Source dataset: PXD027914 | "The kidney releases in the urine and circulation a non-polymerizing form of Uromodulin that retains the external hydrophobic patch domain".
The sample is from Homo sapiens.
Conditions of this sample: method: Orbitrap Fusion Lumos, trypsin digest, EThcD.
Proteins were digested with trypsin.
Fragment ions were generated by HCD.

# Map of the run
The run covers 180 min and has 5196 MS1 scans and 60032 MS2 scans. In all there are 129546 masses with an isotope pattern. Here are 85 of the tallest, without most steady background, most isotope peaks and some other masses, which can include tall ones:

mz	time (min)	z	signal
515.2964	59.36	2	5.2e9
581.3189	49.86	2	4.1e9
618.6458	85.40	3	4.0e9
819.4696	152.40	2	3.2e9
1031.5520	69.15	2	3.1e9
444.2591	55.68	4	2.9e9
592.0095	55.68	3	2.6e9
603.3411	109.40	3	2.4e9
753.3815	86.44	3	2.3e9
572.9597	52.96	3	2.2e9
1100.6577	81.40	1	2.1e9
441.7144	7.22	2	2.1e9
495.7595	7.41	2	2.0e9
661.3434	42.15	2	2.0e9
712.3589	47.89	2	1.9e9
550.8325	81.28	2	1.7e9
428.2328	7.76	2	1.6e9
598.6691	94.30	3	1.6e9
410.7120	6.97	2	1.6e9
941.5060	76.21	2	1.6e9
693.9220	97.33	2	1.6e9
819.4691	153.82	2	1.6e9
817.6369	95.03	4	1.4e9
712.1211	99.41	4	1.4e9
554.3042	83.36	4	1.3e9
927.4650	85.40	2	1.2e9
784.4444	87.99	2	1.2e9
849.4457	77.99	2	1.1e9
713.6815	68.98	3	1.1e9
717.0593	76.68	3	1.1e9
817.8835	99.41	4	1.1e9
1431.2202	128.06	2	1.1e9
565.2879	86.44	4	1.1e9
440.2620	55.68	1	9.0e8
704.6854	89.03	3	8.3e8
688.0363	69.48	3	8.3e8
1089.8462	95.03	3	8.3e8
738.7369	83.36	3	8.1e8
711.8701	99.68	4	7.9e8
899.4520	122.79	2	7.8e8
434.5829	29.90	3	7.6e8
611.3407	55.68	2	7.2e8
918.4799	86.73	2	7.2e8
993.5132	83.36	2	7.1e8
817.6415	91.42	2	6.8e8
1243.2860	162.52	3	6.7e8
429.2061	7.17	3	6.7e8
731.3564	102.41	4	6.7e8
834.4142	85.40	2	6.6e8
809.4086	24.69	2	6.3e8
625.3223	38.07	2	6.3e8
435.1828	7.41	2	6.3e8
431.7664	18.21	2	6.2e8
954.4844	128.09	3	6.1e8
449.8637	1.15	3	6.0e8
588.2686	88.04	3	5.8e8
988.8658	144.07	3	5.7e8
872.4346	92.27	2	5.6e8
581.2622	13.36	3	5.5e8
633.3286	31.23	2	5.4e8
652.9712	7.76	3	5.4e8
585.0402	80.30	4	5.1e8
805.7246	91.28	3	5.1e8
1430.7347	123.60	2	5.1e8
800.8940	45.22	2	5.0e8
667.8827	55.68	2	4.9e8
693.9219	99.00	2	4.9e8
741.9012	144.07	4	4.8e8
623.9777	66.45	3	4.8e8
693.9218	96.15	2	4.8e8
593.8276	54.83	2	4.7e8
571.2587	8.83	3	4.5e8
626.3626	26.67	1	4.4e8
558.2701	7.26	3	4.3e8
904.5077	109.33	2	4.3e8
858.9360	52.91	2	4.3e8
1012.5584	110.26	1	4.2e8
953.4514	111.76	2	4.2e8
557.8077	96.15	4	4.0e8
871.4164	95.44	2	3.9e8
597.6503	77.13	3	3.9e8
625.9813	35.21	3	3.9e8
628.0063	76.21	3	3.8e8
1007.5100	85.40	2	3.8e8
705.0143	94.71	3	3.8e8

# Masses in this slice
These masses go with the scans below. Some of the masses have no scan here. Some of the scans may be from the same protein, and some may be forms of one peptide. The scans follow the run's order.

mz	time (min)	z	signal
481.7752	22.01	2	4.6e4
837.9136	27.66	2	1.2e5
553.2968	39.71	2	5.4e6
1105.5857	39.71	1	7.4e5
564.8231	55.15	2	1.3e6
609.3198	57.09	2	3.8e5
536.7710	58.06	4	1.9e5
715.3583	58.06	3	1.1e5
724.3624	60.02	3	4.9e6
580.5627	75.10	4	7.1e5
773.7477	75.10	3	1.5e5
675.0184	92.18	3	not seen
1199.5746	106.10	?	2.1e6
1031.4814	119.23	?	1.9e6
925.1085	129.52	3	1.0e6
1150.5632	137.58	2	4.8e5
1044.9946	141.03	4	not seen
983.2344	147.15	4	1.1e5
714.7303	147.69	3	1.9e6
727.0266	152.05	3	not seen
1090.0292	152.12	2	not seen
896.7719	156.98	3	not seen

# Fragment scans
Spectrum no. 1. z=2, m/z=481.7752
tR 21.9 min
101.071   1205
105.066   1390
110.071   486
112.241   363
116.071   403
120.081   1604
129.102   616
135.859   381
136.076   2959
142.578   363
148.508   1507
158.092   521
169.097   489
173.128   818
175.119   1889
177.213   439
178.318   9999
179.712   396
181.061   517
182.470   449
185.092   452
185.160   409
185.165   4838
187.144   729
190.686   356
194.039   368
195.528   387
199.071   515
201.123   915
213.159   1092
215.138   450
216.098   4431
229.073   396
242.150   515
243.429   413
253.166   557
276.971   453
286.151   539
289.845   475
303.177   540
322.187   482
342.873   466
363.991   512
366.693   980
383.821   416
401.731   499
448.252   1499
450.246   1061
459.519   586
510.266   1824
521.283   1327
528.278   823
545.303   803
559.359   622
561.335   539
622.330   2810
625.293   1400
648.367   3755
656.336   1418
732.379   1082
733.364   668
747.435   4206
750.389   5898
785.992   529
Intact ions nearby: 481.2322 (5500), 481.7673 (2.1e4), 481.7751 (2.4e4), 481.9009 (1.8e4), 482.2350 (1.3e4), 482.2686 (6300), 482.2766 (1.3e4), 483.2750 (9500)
ID: VIQTAFQR (very high, 99%)
Annotated peaks: 101.071 [immonium Q], 120.081 [immonium F], 158.092 [y1-NH3], 175.119 [y1], 185.165 [a2], 213.159 [b2], 286.151 [y2-NH3], 303.177 [y2], 366.693 [y6-H2O++], 450.246 [y3], 521.283 [y4], 622.330 [y5], 732.379 [y6-H2O], 733.364 [y6-NH3], 750.389 [y6]

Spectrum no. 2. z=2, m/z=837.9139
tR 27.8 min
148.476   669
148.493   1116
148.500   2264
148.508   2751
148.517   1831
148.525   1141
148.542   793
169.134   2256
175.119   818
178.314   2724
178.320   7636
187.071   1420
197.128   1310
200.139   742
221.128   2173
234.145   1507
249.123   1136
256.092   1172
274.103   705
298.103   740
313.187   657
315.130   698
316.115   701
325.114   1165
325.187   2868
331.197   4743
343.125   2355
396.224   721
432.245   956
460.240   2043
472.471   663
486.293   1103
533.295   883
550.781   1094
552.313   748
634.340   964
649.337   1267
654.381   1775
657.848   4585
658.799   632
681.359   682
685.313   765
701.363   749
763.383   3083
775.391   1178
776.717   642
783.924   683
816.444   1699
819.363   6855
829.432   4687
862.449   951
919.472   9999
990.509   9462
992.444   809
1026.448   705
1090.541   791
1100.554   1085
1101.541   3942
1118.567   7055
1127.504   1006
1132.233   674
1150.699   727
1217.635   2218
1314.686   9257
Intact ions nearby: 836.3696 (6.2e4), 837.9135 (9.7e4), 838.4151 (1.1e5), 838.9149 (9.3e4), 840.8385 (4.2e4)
ID: no reliable match

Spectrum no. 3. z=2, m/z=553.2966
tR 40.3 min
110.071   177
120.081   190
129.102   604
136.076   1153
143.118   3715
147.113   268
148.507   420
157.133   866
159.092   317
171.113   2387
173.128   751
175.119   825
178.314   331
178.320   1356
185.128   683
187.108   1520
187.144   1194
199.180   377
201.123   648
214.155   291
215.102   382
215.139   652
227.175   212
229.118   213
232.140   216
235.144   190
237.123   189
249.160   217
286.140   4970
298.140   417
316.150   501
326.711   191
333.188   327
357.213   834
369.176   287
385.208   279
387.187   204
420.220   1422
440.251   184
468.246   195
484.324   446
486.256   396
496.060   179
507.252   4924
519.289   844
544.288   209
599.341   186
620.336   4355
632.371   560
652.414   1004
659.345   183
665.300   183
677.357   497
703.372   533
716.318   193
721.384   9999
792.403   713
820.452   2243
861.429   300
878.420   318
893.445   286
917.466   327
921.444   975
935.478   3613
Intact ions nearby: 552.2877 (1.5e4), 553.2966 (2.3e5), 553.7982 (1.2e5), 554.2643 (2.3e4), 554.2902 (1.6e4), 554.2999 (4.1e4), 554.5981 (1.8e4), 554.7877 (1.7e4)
ID: GLN[Deamidated]VTLSSTGR (very high, 99%)
Annotated peaks: 143.118 [a2], 171.113 [b2], 173.128 [internal VT-CO], 175.119 [y1], 187.108 [internal N[Deamidated]V-CO], 187.144 [internal TL-CO], 201.123 [internal VT], 215.102 [internal N[Deamidated]V], 215.139 [internal TL], 229.118 [internal LN[Deamidated]], 232.140 [y2], 286.140 [b3], 298.140 [internal N[Deamidated]VT-H2O], 316.150 [internal N[Deamidated]VT], 333.188 [y3], 357.213 [a4], 385.208 [b4], 420.220 [y4], 468.246 [y9++], 486.256 [b5], 507.252 [y5], 544.288 [prec-H2O++], 599.341 [b6], 620.336 [y6], 703.372 [y7-H2O], 721.384 [y7], 820.452 [y8], 917.466 [y9-H2O], 935.478 [y9]

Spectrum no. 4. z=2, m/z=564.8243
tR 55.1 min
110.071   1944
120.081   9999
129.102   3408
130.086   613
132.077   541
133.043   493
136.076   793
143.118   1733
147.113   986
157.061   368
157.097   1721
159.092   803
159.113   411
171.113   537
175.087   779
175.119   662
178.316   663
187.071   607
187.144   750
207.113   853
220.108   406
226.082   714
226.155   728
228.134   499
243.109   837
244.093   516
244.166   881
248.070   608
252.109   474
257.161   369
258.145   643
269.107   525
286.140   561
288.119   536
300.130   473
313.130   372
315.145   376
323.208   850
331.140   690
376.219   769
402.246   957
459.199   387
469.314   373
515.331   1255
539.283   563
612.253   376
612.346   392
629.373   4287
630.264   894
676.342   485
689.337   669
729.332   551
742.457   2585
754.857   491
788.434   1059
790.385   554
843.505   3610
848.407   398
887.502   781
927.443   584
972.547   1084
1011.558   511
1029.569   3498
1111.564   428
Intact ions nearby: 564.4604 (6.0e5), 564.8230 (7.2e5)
ID: not identified

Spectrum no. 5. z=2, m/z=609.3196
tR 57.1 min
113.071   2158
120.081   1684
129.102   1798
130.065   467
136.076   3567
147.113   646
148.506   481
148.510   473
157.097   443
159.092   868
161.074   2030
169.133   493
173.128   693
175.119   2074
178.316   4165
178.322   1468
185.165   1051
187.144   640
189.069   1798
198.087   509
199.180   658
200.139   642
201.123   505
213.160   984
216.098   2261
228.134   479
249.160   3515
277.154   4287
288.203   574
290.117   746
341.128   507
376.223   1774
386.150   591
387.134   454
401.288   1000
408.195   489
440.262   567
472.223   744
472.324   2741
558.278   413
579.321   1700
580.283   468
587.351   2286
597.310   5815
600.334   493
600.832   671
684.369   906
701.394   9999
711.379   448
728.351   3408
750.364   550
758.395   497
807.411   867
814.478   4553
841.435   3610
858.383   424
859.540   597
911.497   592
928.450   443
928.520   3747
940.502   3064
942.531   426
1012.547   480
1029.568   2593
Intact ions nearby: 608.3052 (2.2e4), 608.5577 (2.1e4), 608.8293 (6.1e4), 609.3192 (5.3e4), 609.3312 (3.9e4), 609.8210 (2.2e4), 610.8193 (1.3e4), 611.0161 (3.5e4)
ID: not identified

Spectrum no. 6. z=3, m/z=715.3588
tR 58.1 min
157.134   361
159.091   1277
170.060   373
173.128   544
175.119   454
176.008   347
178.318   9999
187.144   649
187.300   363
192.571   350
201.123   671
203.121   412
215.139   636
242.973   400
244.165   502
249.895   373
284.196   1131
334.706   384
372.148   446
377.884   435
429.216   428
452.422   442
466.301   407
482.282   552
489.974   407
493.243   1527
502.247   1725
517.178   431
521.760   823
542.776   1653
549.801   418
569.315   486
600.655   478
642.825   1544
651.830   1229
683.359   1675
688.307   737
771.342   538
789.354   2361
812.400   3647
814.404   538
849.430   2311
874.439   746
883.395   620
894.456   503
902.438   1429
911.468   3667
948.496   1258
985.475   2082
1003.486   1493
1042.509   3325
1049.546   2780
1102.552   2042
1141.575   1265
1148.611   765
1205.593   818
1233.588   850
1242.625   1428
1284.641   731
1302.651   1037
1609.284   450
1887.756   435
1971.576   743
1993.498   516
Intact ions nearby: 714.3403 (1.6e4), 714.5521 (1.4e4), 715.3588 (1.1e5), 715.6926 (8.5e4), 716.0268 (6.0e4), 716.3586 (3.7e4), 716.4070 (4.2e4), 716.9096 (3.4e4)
ID: MRPSTDTITVMVENSHGLR (very high, 99%)
Annotated peaks: 173.128 [internal TV-CO], 175.119 [y1], 187.144 [internal TI-CO], 201.123 [internal TV], 215.139 [internal TI], 482.282 [y4], 493.243 [b9-H2O++], 502.247 [b9++], 521.760 [y9++], 542.776 [b10-H2O++], 569.315 [y5], 683.359 [y6], 688.307 [b6], 771.342 [b7-H2O], 789.354 [b7], 812.400 [y7], 874.439 [a8], 902.438 [b8], 911.468 [y8], 985.475 [b18++], 1003.486 [b9], 1042.509 [y9], 1102.552 [b10], 1141.575 [y10], 1205.593 [a11], 1233.588 [b11], 1242.625 [y11]

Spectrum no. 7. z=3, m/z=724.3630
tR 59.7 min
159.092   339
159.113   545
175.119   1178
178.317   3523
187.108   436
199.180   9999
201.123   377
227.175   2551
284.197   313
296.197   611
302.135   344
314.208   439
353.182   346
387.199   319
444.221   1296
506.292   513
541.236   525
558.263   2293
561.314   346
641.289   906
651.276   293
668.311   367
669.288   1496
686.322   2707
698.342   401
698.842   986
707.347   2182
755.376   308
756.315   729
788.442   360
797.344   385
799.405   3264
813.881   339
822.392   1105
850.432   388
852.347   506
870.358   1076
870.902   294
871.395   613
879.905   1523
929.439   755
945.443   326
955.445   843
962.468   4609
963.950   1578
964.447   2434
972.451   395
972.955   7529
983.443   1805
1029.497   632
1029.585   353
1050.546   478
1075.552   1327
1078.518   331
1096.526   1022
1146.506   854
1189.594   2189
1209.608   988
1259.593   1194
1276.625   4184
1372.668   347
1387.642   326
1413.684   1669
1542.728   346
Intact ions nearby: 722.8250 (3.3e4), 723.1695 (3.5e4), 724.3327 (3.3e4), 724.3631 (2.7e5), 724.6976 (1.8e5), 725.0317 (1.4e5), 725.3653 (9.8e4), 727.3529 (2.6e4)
ID: LISVDTEHSNIYLQNGPDR (very high, 99%)
Annotated peaks: 159.113 [internal SV-CO], 175.119 [y1], 187.108 [internal SV], 199.180 [a2], 201.123 [internal IS], 227.175 [b2], 296.197 [b3-H2O], 302.135 [internal SVD], 314.208 [b3], 387.199 [y3], 444.221 [y4], 541.236 [y5-NH3], 558.263 [y5], 668.311 [y6-H2O], 669.288 [y6-NH3], 686.322 [y6], 698.342 [y12-H2O++], 707.347 [y12++], 799.405 [y7], 813.881 [y14-NH3++], 822.392 [y14++], 870.902 [y15-H2O++], 871.395 [y15-NH3++], 879.905 [y15++], 929.439 [y16++], 945.443 [y8-NH3], 962.468 [y8], 963.950 [y17-H2O++], 964.447 [y17-NH3++], 972.955 [y17++], 1029.497 [y18++], 1075.552 [y9], 1078.518 [b10-H2O], 1096.526 [b10], 1189.594 [y10], 1209.608 [b11], 1259.593 [y11-NH3], 1276.625 [y11], 1372.668 [b12], 1413.684 [y12], 1542.728 [y13]

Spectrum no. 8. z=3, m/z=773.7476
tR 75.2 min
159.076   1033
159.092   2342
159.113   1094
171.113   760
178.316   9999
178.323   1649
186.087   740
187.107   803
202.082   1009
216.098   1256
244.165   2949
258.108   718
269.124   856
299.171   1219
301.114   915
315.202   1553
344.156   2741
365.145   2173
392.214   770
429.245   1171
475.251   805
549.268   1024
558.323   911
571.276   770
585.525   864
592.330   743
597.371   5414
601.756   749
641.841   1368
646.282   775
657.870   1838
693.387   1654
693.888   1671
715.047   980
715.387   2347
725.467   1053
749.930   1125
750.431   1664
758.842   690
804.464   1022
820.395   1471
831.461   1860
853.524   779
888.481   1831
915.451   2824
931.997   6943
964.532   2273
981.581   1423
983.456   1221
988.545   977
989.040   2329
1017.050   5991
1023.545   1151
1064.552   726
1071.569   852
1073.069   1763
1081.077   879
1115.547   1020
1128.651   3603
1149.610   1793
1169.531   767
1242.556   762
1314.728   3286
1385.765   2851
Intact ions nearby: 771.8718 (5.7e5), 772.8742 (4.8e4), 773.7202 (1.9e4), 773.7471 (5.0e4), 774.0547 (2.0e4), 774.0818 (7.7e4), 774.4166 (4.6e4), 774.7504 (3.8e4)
ID: ASQGISNYLAWFQQKPGKAPK (very high, 99%)
Annotated peaks: 159.076 [b2], 159.092 [immonium W], 171.113 [internal GI], 186.087 [internal QG], 202.082 [internal SN], 216.098 [internal SQ], 244.165 [y2], 269.124 [b3-H2O], 299.171 [internal QGI], 315.202 [y3], 344.156 [b4], 365.145 [internal SNY], 597.371 [y6], 657.870 [y11++], 693.387 [y12++], 693.888 [y12++ M+1], 725.467 [y7], 749.930 [y13++], 750.431 [y13++ M+1], 831.461 [y14++], 853.524 [y8], 888.481 [y15++], 931.997 [y16++], 981.581 [y9], 988.545 [y17++], 1017.050 [y18++], 1081.077 [y19++], 1128.651 [y10], 1314.728 [y11], 1385.765 [y12]

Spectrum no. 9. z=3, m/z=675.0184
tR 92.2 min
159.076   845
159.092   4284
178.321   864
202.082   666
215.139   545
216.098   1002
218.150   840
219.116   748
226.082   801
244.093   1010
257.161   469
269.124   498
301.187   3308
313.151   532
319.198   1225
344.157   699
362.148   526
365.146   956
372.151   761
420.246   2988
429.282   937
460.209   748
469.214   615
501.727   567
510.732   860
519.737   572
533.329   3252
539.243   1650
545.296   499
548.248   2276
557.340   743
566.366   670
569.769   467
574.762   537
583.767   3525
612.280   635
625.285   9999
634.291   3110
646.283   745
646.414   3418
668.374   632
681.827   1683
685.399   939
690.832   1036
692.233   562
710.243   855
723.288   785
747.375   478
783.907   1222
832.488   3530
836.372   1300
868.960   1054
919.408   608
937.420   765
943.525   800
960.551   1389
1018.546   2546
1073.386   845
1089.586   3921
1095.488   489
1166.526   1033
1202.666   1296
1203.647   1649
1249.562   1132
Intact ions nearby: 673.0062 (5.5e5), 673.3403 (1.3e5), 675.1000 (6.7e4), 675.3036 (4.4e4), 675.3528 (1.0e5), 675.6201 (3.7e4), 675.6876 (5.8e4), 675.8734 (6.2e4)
Against scan 8, the neutral mass is about 296.19 Da lighter. The peaks in common include that scan's b2 and b4. Shifted by that mass: that scan's y6 to 301.187 (y3 here), y7 to 429.282 (y4 here), y8 to 557.340 (y5 here), y9 to 685.399 (y6 here), y11 to 1018.546 (y8 here).
ID: ASQGISNYLAWFQQKPGK (very high, 99%)
Annotated peaks: 159.076 [b2], 159.092 [immonium W], 269.124 [b3-H2O], 301.187 [y3], 344.157 [b4], 365.146 [internal SNY], 429.282 [y4], 545.296 [y9++], 557.340 [y5], 668.374 [y6-NH3], 685.399 [y6], 783.907 [y13++], 868.960 [y15++], 1018.546 [y8], 1089.586 [y9], 1202.666 [y10]

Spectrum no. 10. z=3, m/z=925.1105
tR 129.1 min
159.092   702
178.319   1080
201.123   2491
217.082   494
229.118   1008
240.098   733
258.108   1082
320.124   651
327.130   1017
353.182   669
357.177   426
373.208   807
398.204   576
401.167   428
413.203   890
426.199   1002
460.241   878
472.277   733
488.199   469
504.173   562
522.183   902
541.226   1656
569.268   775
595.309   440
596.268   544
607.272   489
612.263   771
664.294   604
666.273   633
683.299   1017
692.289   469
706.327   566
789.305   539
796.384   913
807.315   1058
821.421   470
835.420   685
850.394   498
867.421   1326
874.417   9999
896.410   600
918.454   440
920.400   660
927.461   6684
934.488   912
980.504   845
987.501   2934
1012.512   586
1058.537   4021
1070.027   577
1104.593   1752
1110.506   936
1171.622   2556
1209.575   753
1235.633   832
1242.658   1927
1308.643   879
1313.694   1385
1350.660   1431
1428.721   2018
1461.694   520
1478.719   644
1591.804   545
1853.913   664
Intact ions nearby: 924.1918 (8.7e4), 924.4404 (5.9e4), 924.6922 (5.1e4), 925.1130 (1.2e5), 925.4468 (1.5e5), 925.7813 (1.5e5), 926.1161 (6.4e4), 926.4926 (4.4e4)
ID: N[Deamidated]ISDGFDGIPDNVDAALALPAHSYSGR (high, 95%)
Annotated peaks: 201.123 [a2], 229.118 [b2], 258.108 [internal DAA], 320.124 [internal DGF], 327.130 [internal PDN], 357.177 [internal VDAA], 426.199 [internal PDNV], 488.199 [b5], 541.226 [internal PDNVD], 569.268 [y5], 612.263 [internal PDNVDA], 706.327 [y6], 789.305 [b8-H2O], 807.315 [b8], 821.421 [y16++], 874.417 [y8], 918.454 [y18-H2O++], 920.400 [b9], 927.461 [y18++], 987.501 [y9], 1012.512 [y20++], 1058.537 [y10], 1070.027 [y21++], 1171.622 [y11], 1242.658 [y12], 1313.694 [y13], 1428.721 [y14], 1853.913 [y18]

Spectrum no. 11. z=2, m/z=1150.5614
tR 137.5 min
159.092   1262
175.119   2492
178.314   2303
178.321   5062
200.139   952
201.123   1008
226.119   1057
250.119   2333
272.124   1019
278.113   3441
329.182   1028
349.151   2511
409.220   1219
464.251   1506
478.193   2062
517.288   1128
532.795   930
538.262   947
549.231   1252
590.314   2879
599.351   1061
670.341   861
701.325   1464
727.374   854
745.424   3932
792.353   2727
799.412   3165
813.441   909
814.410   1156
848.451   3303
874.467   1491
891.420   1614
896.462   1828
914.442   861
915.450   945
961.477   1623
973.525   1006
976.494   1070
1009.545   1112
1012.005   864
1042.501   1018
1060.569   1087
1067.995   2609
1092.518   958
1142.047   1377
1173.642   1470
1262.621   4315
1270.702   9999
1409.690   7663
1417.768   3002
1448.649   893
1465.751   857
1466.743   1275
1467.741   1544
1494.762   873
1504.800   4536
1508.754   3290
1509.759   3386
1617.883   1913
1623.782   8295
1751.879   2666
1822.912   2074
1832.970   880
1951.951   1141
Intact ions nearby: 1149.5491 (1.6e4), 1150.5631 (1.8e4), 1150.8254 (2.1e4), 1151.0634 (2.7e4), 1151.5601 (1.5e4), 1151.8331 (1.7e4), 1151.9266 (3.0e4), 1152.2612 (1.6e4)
ID: NYAEAKDVFLGMFLYEYAR (very high, 99%)
Annotated peaks: 175.119 [y1], 200.139 [internal AK], 250.119 [a2], 272.124 [internal AEA], 278.113 [b2], 329.182 [internal EAK], 349.151 [b3], 409.220 [y3], 478.193 [b4], 538.262 [y4], 549.231 [b5], 701.325 [y5], 792.353 [b7], 814.410 [y6], 891.420 [b8], 961.477 [y7], 1012.005 [y17++], 1092.518 [y8], 1142.047 [prec-NH3++], 1262.621 [y10], 1409.690 [y11], 1508.754 [y12], 1509.759 [y12 M+1], 1623.782 [y13], 1751.879 [y14], 1822.912 [y15], 1951.951 [y16]

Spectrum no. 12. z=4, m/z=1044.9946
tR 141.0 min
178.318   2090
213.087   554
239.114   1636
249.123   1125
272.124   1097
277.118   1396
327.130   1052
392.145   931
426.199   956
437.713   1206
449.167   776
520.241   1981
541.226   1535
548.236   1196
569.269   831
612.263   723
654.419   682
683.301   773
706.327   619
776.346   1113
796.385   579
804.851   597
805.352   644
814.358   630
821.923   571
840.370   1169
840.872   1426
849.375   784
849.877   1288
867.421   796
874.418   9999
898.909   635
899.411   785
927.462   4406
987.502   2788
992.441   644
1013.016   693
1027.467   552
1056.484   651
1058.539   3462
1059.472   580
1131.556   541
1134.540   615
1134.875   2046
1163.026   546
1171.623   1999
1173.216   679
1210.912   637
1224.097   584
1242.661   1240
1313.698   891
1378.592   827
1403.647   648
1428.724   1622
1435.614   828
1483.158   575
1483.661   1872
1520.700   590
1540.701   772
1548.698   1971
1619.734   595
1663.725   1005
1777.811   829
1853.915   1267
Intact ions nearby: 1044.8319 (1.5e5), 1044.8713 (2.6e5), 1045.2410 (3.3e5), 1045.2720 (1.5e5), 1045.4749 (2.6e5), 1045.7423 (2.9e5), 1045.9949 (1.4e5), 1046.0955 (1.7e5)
ID: FEDGVLDPDYPRNISDGFDGIPDNVDAALALPAHSYSGR as its M+1 isotope (low, 60%) / FEDGVLDPDYPRN[Deamidated]ISDGFDGIPDNVDAALALPAHSYSGR (very low, 30%)
Either deamidation, or the instrument picked a heavier isotope.
Annotated peaks for the first candidate: 213.087 [internal DP], 249.123 [a2], 272.124 [internal DGV], 277.118 [b2], 327.130 [internal PDN], 392.145 [b3], 426.199 [internal PDNV], 437.713 [y8++], 449.167 [b4], 520.241 [a5], 541.226 [internal PDNVD], 548.236 [b5], 569.269 [y5], 612.263 [internal PDNVDA], 706.327 [y6], 776.346 [b7], 874.418 [y8], 927.462 [y18++], 987.502 [y9], 1058.539 [y10], 1171.623 [y11], 1242.661 [y12], 1313.698 [y13], 1428.724 [y14], 1853.915 [y18]

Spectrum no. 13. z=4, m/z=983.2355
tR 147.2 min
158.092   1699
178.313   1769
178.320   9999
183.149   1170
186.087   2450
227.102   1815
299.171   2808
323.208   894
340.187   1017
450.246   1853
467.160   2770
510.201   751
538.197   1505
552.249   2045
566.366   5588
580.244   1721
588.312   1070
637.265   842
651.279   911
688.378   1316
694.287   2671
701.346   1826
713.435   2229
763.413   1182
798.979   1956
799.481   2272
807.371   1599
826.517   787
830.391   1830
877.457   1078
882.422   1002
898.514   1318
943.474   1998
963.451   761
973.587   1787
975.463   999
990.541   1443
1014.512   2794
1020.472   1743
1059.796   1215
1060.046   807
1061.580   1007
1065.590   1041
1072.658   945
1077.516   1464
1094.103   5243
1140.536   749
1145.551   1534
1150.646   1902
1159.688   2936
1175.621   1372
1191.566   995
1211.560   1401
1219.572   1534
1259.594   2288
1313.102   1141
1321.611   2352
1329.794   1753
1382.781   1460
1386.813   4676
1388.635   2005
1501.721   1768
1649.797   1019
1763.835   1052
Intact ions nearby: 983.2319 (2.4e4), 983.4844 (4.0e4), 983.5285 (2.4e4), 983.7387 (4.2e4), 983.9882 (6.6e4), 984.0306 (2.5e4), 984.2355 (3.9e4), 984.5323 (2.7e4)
ID: NAIGGKFPLYNLGFGNNLNYNFLENMALENHGFAR (very high, 99%)
Annotated peaks: 158.092 [a2], 186.087 [b2], 299.171 [b3], 450.246 [y4], 588.312 [b11++], 688.378 [b7], 701.346 [y6], 830.391 [y7], 898.514 [b9], 943.474 [y8], 963.451 [y16++], 1014.512 [y9], 1020.472 [y17++], 1061.580 [b10], 1145.551 [y10], 1175.621 [b11], 1219.572 [y21++], 1259.594 [y11], 1313.102 [y23-NH3++], 1321.611 [y23++], 1388.635 [y12], 1501.721 [y13]

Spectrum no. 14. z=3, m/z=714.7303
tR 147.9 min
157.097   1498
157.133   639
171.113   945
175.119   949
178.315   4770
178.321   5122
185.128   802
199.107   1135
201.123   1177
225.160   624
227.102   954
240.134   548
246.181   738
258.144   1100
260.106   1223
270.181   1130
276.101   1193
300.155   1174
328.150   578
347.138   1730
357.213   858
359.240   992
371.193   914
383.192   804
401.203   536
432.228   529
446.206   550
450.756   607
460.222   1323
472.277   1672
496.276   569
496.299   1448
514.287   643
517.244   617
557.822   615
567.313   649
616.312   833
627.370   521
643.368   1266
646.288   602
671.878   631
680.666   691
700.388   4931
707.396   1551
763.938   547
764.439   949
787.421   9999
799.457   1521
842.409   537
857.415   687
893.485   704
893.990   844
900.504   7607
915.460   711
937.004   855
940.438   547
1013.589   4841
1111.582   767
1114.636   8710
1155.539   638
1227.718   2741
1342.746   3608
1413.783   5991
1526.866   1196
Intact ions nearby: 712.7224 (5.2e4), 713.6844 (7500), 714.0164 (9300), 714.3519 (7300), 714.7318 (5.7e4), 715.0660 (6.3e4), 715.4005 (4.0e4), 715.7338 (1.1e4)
ID: not identified

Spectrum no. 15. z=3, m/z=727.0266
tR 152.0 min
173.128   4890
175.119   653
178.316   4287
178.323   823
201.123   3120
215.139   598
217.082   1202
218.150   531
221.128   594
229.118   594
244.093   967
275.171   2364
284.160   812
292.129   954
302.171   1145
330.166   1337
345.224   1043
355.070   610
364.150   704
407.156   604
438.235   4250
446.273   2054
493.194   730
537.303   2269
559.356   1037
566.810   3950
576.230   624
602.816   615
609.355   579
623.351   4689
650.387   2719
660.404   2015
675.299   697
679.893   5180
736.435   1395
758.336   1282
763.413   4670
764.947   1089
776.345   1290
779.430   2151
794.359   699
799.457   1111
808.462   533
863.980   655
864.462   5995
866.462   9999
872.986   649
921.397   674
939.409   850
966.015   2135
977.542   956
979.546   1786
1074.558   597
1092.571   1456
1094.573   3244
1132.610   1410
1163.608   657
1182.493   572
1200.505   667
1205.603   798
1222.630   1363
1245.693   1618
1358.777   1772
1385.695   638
ID: SLTFN[Deamidated]ETYQDISELVYGAK (moderate, 75%) / SLTFNETYQDISELVYGAK as its M+1 isotope (very low, 10%)
Either deamidation, or the instrument picked a heavier isotope.
Annotated peaks for the first candidate: 173.128 [a2], 201.123 [b2], 215.139 [internal LT], 217.082 [internal SE], 218.150 [y2], 229.118 [internal DI], 244.093 [internal QD], 275.171 [y3], 284.160 [b3-H2O], 292.129 [internal YQ], 302.171 [b3], 330.166 [internal ISE], 364.150 [internal TFN[Deamidated]], 407.156 [internal YQD], 438.235 [y4], 493.194 [internal TFN[Deamidated]E], 537.303 [y5], 602.816 [y11-H2O++], 650.387 [y6], 675.299 [b6-H2O], 776.345 [b7-H2O], 779.430 [y7], 794.359 [b7], 866.462 [y8], 939.409 [b8-H2O], 979.546 [y9], 1094.573 [y10], 1182.493 [b10-H2O], 1200.505 [b10], 1205.603 [y11-NH3], 1222.630 [y11], 1385.695 [y12]

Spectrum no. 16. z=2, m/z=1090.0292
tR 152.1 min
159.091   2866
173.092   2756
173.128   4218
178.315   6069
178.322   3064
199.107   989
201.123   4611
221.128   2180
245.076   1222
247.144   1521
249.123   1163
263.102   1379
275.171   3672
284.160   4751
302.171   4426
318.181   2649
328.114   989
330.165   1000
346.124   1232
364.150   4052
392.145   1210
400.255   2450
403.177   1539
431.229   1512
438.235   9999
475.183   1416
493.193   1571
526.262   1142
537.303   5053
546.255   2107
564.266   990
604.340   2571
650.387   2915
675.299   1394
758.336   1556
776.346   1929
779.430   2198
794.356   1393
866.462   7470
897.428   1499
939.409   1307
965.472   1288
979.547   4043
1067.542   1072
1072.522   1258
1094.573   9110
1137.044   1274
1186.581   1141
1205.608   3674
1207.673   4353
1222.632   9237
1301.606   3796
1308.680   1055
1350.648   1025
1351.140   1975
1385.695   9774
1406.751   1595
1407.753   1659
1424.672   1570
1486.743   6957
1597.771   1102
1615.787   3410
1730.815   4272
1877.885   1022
ID: SLTFN[Deamidated]ETYQDISELVYGAK (very high, 99%)
Annotated peaks: 173.128 [a2], 201.123 [b2], 221.128 [internal TF-CO], 245.076 [internal N[Deamidated]E], 249.123 [internal TF], 263.102 [internal FN[Deamidated]], 275.171 [y3], 284.160 [b3-H2O], 302.171 [b3], 328.114 [internal N[Deamidated]ET-H2O], 330.165 [internal ISE], 346.124 [internal N[Deamidated]ET], 364.150 [internal TFN[Deamidated]], 392.145 [internal FN[Deamidated]E], 431.229 [b4-H2O], 438.235 [y4], 493.193 [internal TFN[Deamidated]E], 537.303 [y5], 546.255 [b5-H2O], 564.266 [b5], 650.387 [y6], 675.299 [b6-H2O], 776.346 [b7-H2O], 779.430 [y7], 794.356 [b7], 866.462 [y8], 939.409 [b8-H2O], 979.547 [y9], 1094.573 [y10], 1205.608 [y11-NH3], 1222.632 [y11], 1385.695 [y12], 1486.743 [y13], 1597.771 [y14-H2O], 1615.787 [y14], 1730.815 [y15], 1877.885 [y16]

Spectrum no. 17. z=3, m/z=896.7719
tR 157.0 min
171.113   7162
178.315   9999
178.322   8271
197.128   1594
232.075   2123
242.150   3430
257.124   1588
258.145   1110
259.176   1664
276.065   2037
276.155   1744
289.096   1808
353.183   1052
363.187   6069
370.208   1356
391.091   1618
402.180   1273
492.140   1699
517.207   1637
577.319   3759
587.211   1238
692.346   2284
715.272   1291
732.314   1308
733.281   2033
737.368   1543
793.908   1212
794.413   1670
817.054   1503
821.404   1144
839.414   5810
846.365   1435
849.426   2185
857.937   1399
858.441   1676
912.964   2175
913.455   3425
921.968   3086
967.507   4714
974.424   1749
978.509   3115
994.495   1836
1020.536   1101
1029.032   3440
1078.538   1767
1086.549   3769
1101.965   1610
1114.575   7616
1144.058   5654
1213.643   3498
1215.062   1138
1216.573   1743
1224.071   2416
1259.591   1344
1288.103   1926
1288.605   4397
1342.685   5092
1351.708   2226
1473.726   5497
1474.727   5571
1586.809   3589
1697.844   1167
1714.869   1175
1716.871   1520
ID: LGAC[Carbamidomethyl]N[Deamidated]DTLQQLMEVFKFDTISEK (very high, 99%)
Annotated peaks: 171.113 [b2], 232.075 [internal AC[Carbamidomethyl]], 242.150 [b3], 257.124 [internal QQ], 258.145 [y2-H2O], 276.065 [internal C[Carbamidomethyl]N[Deamidated]], 276.155 [y2], 289.096 [internal GAC[Carbamidomethyl]], 363.187 [y3], 370.208 [internal LQQ], 391.091 [internal C[Carbamidomethyl]N[Deamidated]D], 402.180 [b4], 492.140 [internal C[Carbamidomethyl]N[Deamidated]DT], 517.207 [b5], 577.319 [y5], 692.346 [y6], 715.272 [b7-H2O], 733.281 [b7], 737.368 [y12++], 793.908 [y13++], 794.413 [y13++ M+1], 821.404 [y7-H2O], 839.414 [y7], 846.365 [b8], 849.426 [y14-NH3++], 857.937 [y14++], 858.441 [y14++ M+1], 912.964 [y15-H2O++], 913.455 [y15-NH3++], 921.968 [y15++], 967.507 [y8], 974.424 [b9], 978.509 [y16++], 1029.032 [y17++], 1086.549 [y18++], 1114.575 [y9], 1144.058 [y19++], 1213.643 [y10], 1215.062 [y20-H2O++], 1224.071 [y20++], 1259.591 [y21++], 1288.103 [y22++], 1288.605 [y22++ M+1], 1342.685 [y11], 1473.726 [y12], 1474.727 [y12 M+1], 1586.809 [y13], 1697.844 [y14-NH3], 1714.869 [y14]

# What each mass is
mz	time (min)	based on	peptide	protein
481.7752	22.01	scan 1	VIQTAFQR	CETP
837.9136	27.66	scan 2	no label	-
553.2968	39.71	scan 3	GLN[Deamidated]VTLSSTGR	C4B (or a close relative)
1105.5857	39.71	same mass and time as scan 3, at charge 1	GLN[Deamidated]VTLSSTGR	C4B (or a close relative)
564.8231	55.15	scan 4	no label	-
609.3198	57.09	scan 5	no label	-
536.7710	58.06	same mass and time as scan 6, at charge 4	MRPSTDTITVMVENSHGLR	C4B (or a close relative)
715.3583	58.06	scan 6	MRPSTDTITVMVENSHGLR	C4B (or a close relative)
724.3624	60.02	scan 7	LISVDTEHSNIYLQNGPDR	CP
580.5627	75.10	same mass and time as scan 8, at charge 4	ASQGISNYLAWFQQKPGKAPK	IGKV1-16
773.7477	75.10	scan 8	ASQGISNYLAWFQQKPGKAPK	IGKV1-16
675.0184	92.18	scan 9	ASQGISNYLAWFQQKPGK	IGKV1-16
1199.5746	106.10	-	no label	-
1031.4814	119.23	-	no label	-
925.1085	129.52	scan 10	N[Deamidated]ISDGFDGIPDNVDAALALPAHSYSGR	VTN
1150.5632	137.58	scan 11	NYAEAKDVFLGMFLYEYAR	ALB
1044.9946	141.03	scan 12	FEDGVLDPDYPRNISDGFDGIPDNVDAALALPAHSYSGR as its M+1 isotope (uncertain)	VTN
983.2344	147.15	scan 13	NAIGGKFPLYNLGFGNNLNYNFLENMALENHGFAR	ITIH3
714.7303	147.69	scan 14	no label	-
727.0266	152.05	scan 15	SLTFN[Deamidated]ETYQDISELVYGAK (uncertain)	SERPINC1
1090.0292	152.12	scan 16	SLTFN[Deamidated]ETYQDISELVYGAK	SERPINC1
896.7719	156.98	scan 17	LGAC[Carbamidomethyl]N[Deamidated]DTLQQLMEVFKFDTISEK	SERPINC1

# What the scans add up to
- Scans 3 and 6: 2 peptides of Complement C4-B (C4B, P0C0L5). These scans cover residues 167-185 and 1326-1336 of its 1744 residues. Each could also come from a close relative.
- Scans 8 and 9: 2 peptides of Immunoglobulin kappa variable 1-16 (IGKV1-16, P04430). These scans cover residues 47-67 of its 117 residues.
- Scans 10 and 12: 2 peptides of Vitronectin (VTN, P04004). These scans cover residues 230-268 of its 478 residues.
- Scans 15, 16 and 17: 2 peptides of Antithrombin-III (SERPINC1, P01008). These scans cover residues 124-146 and 183-201 of its 464 residues.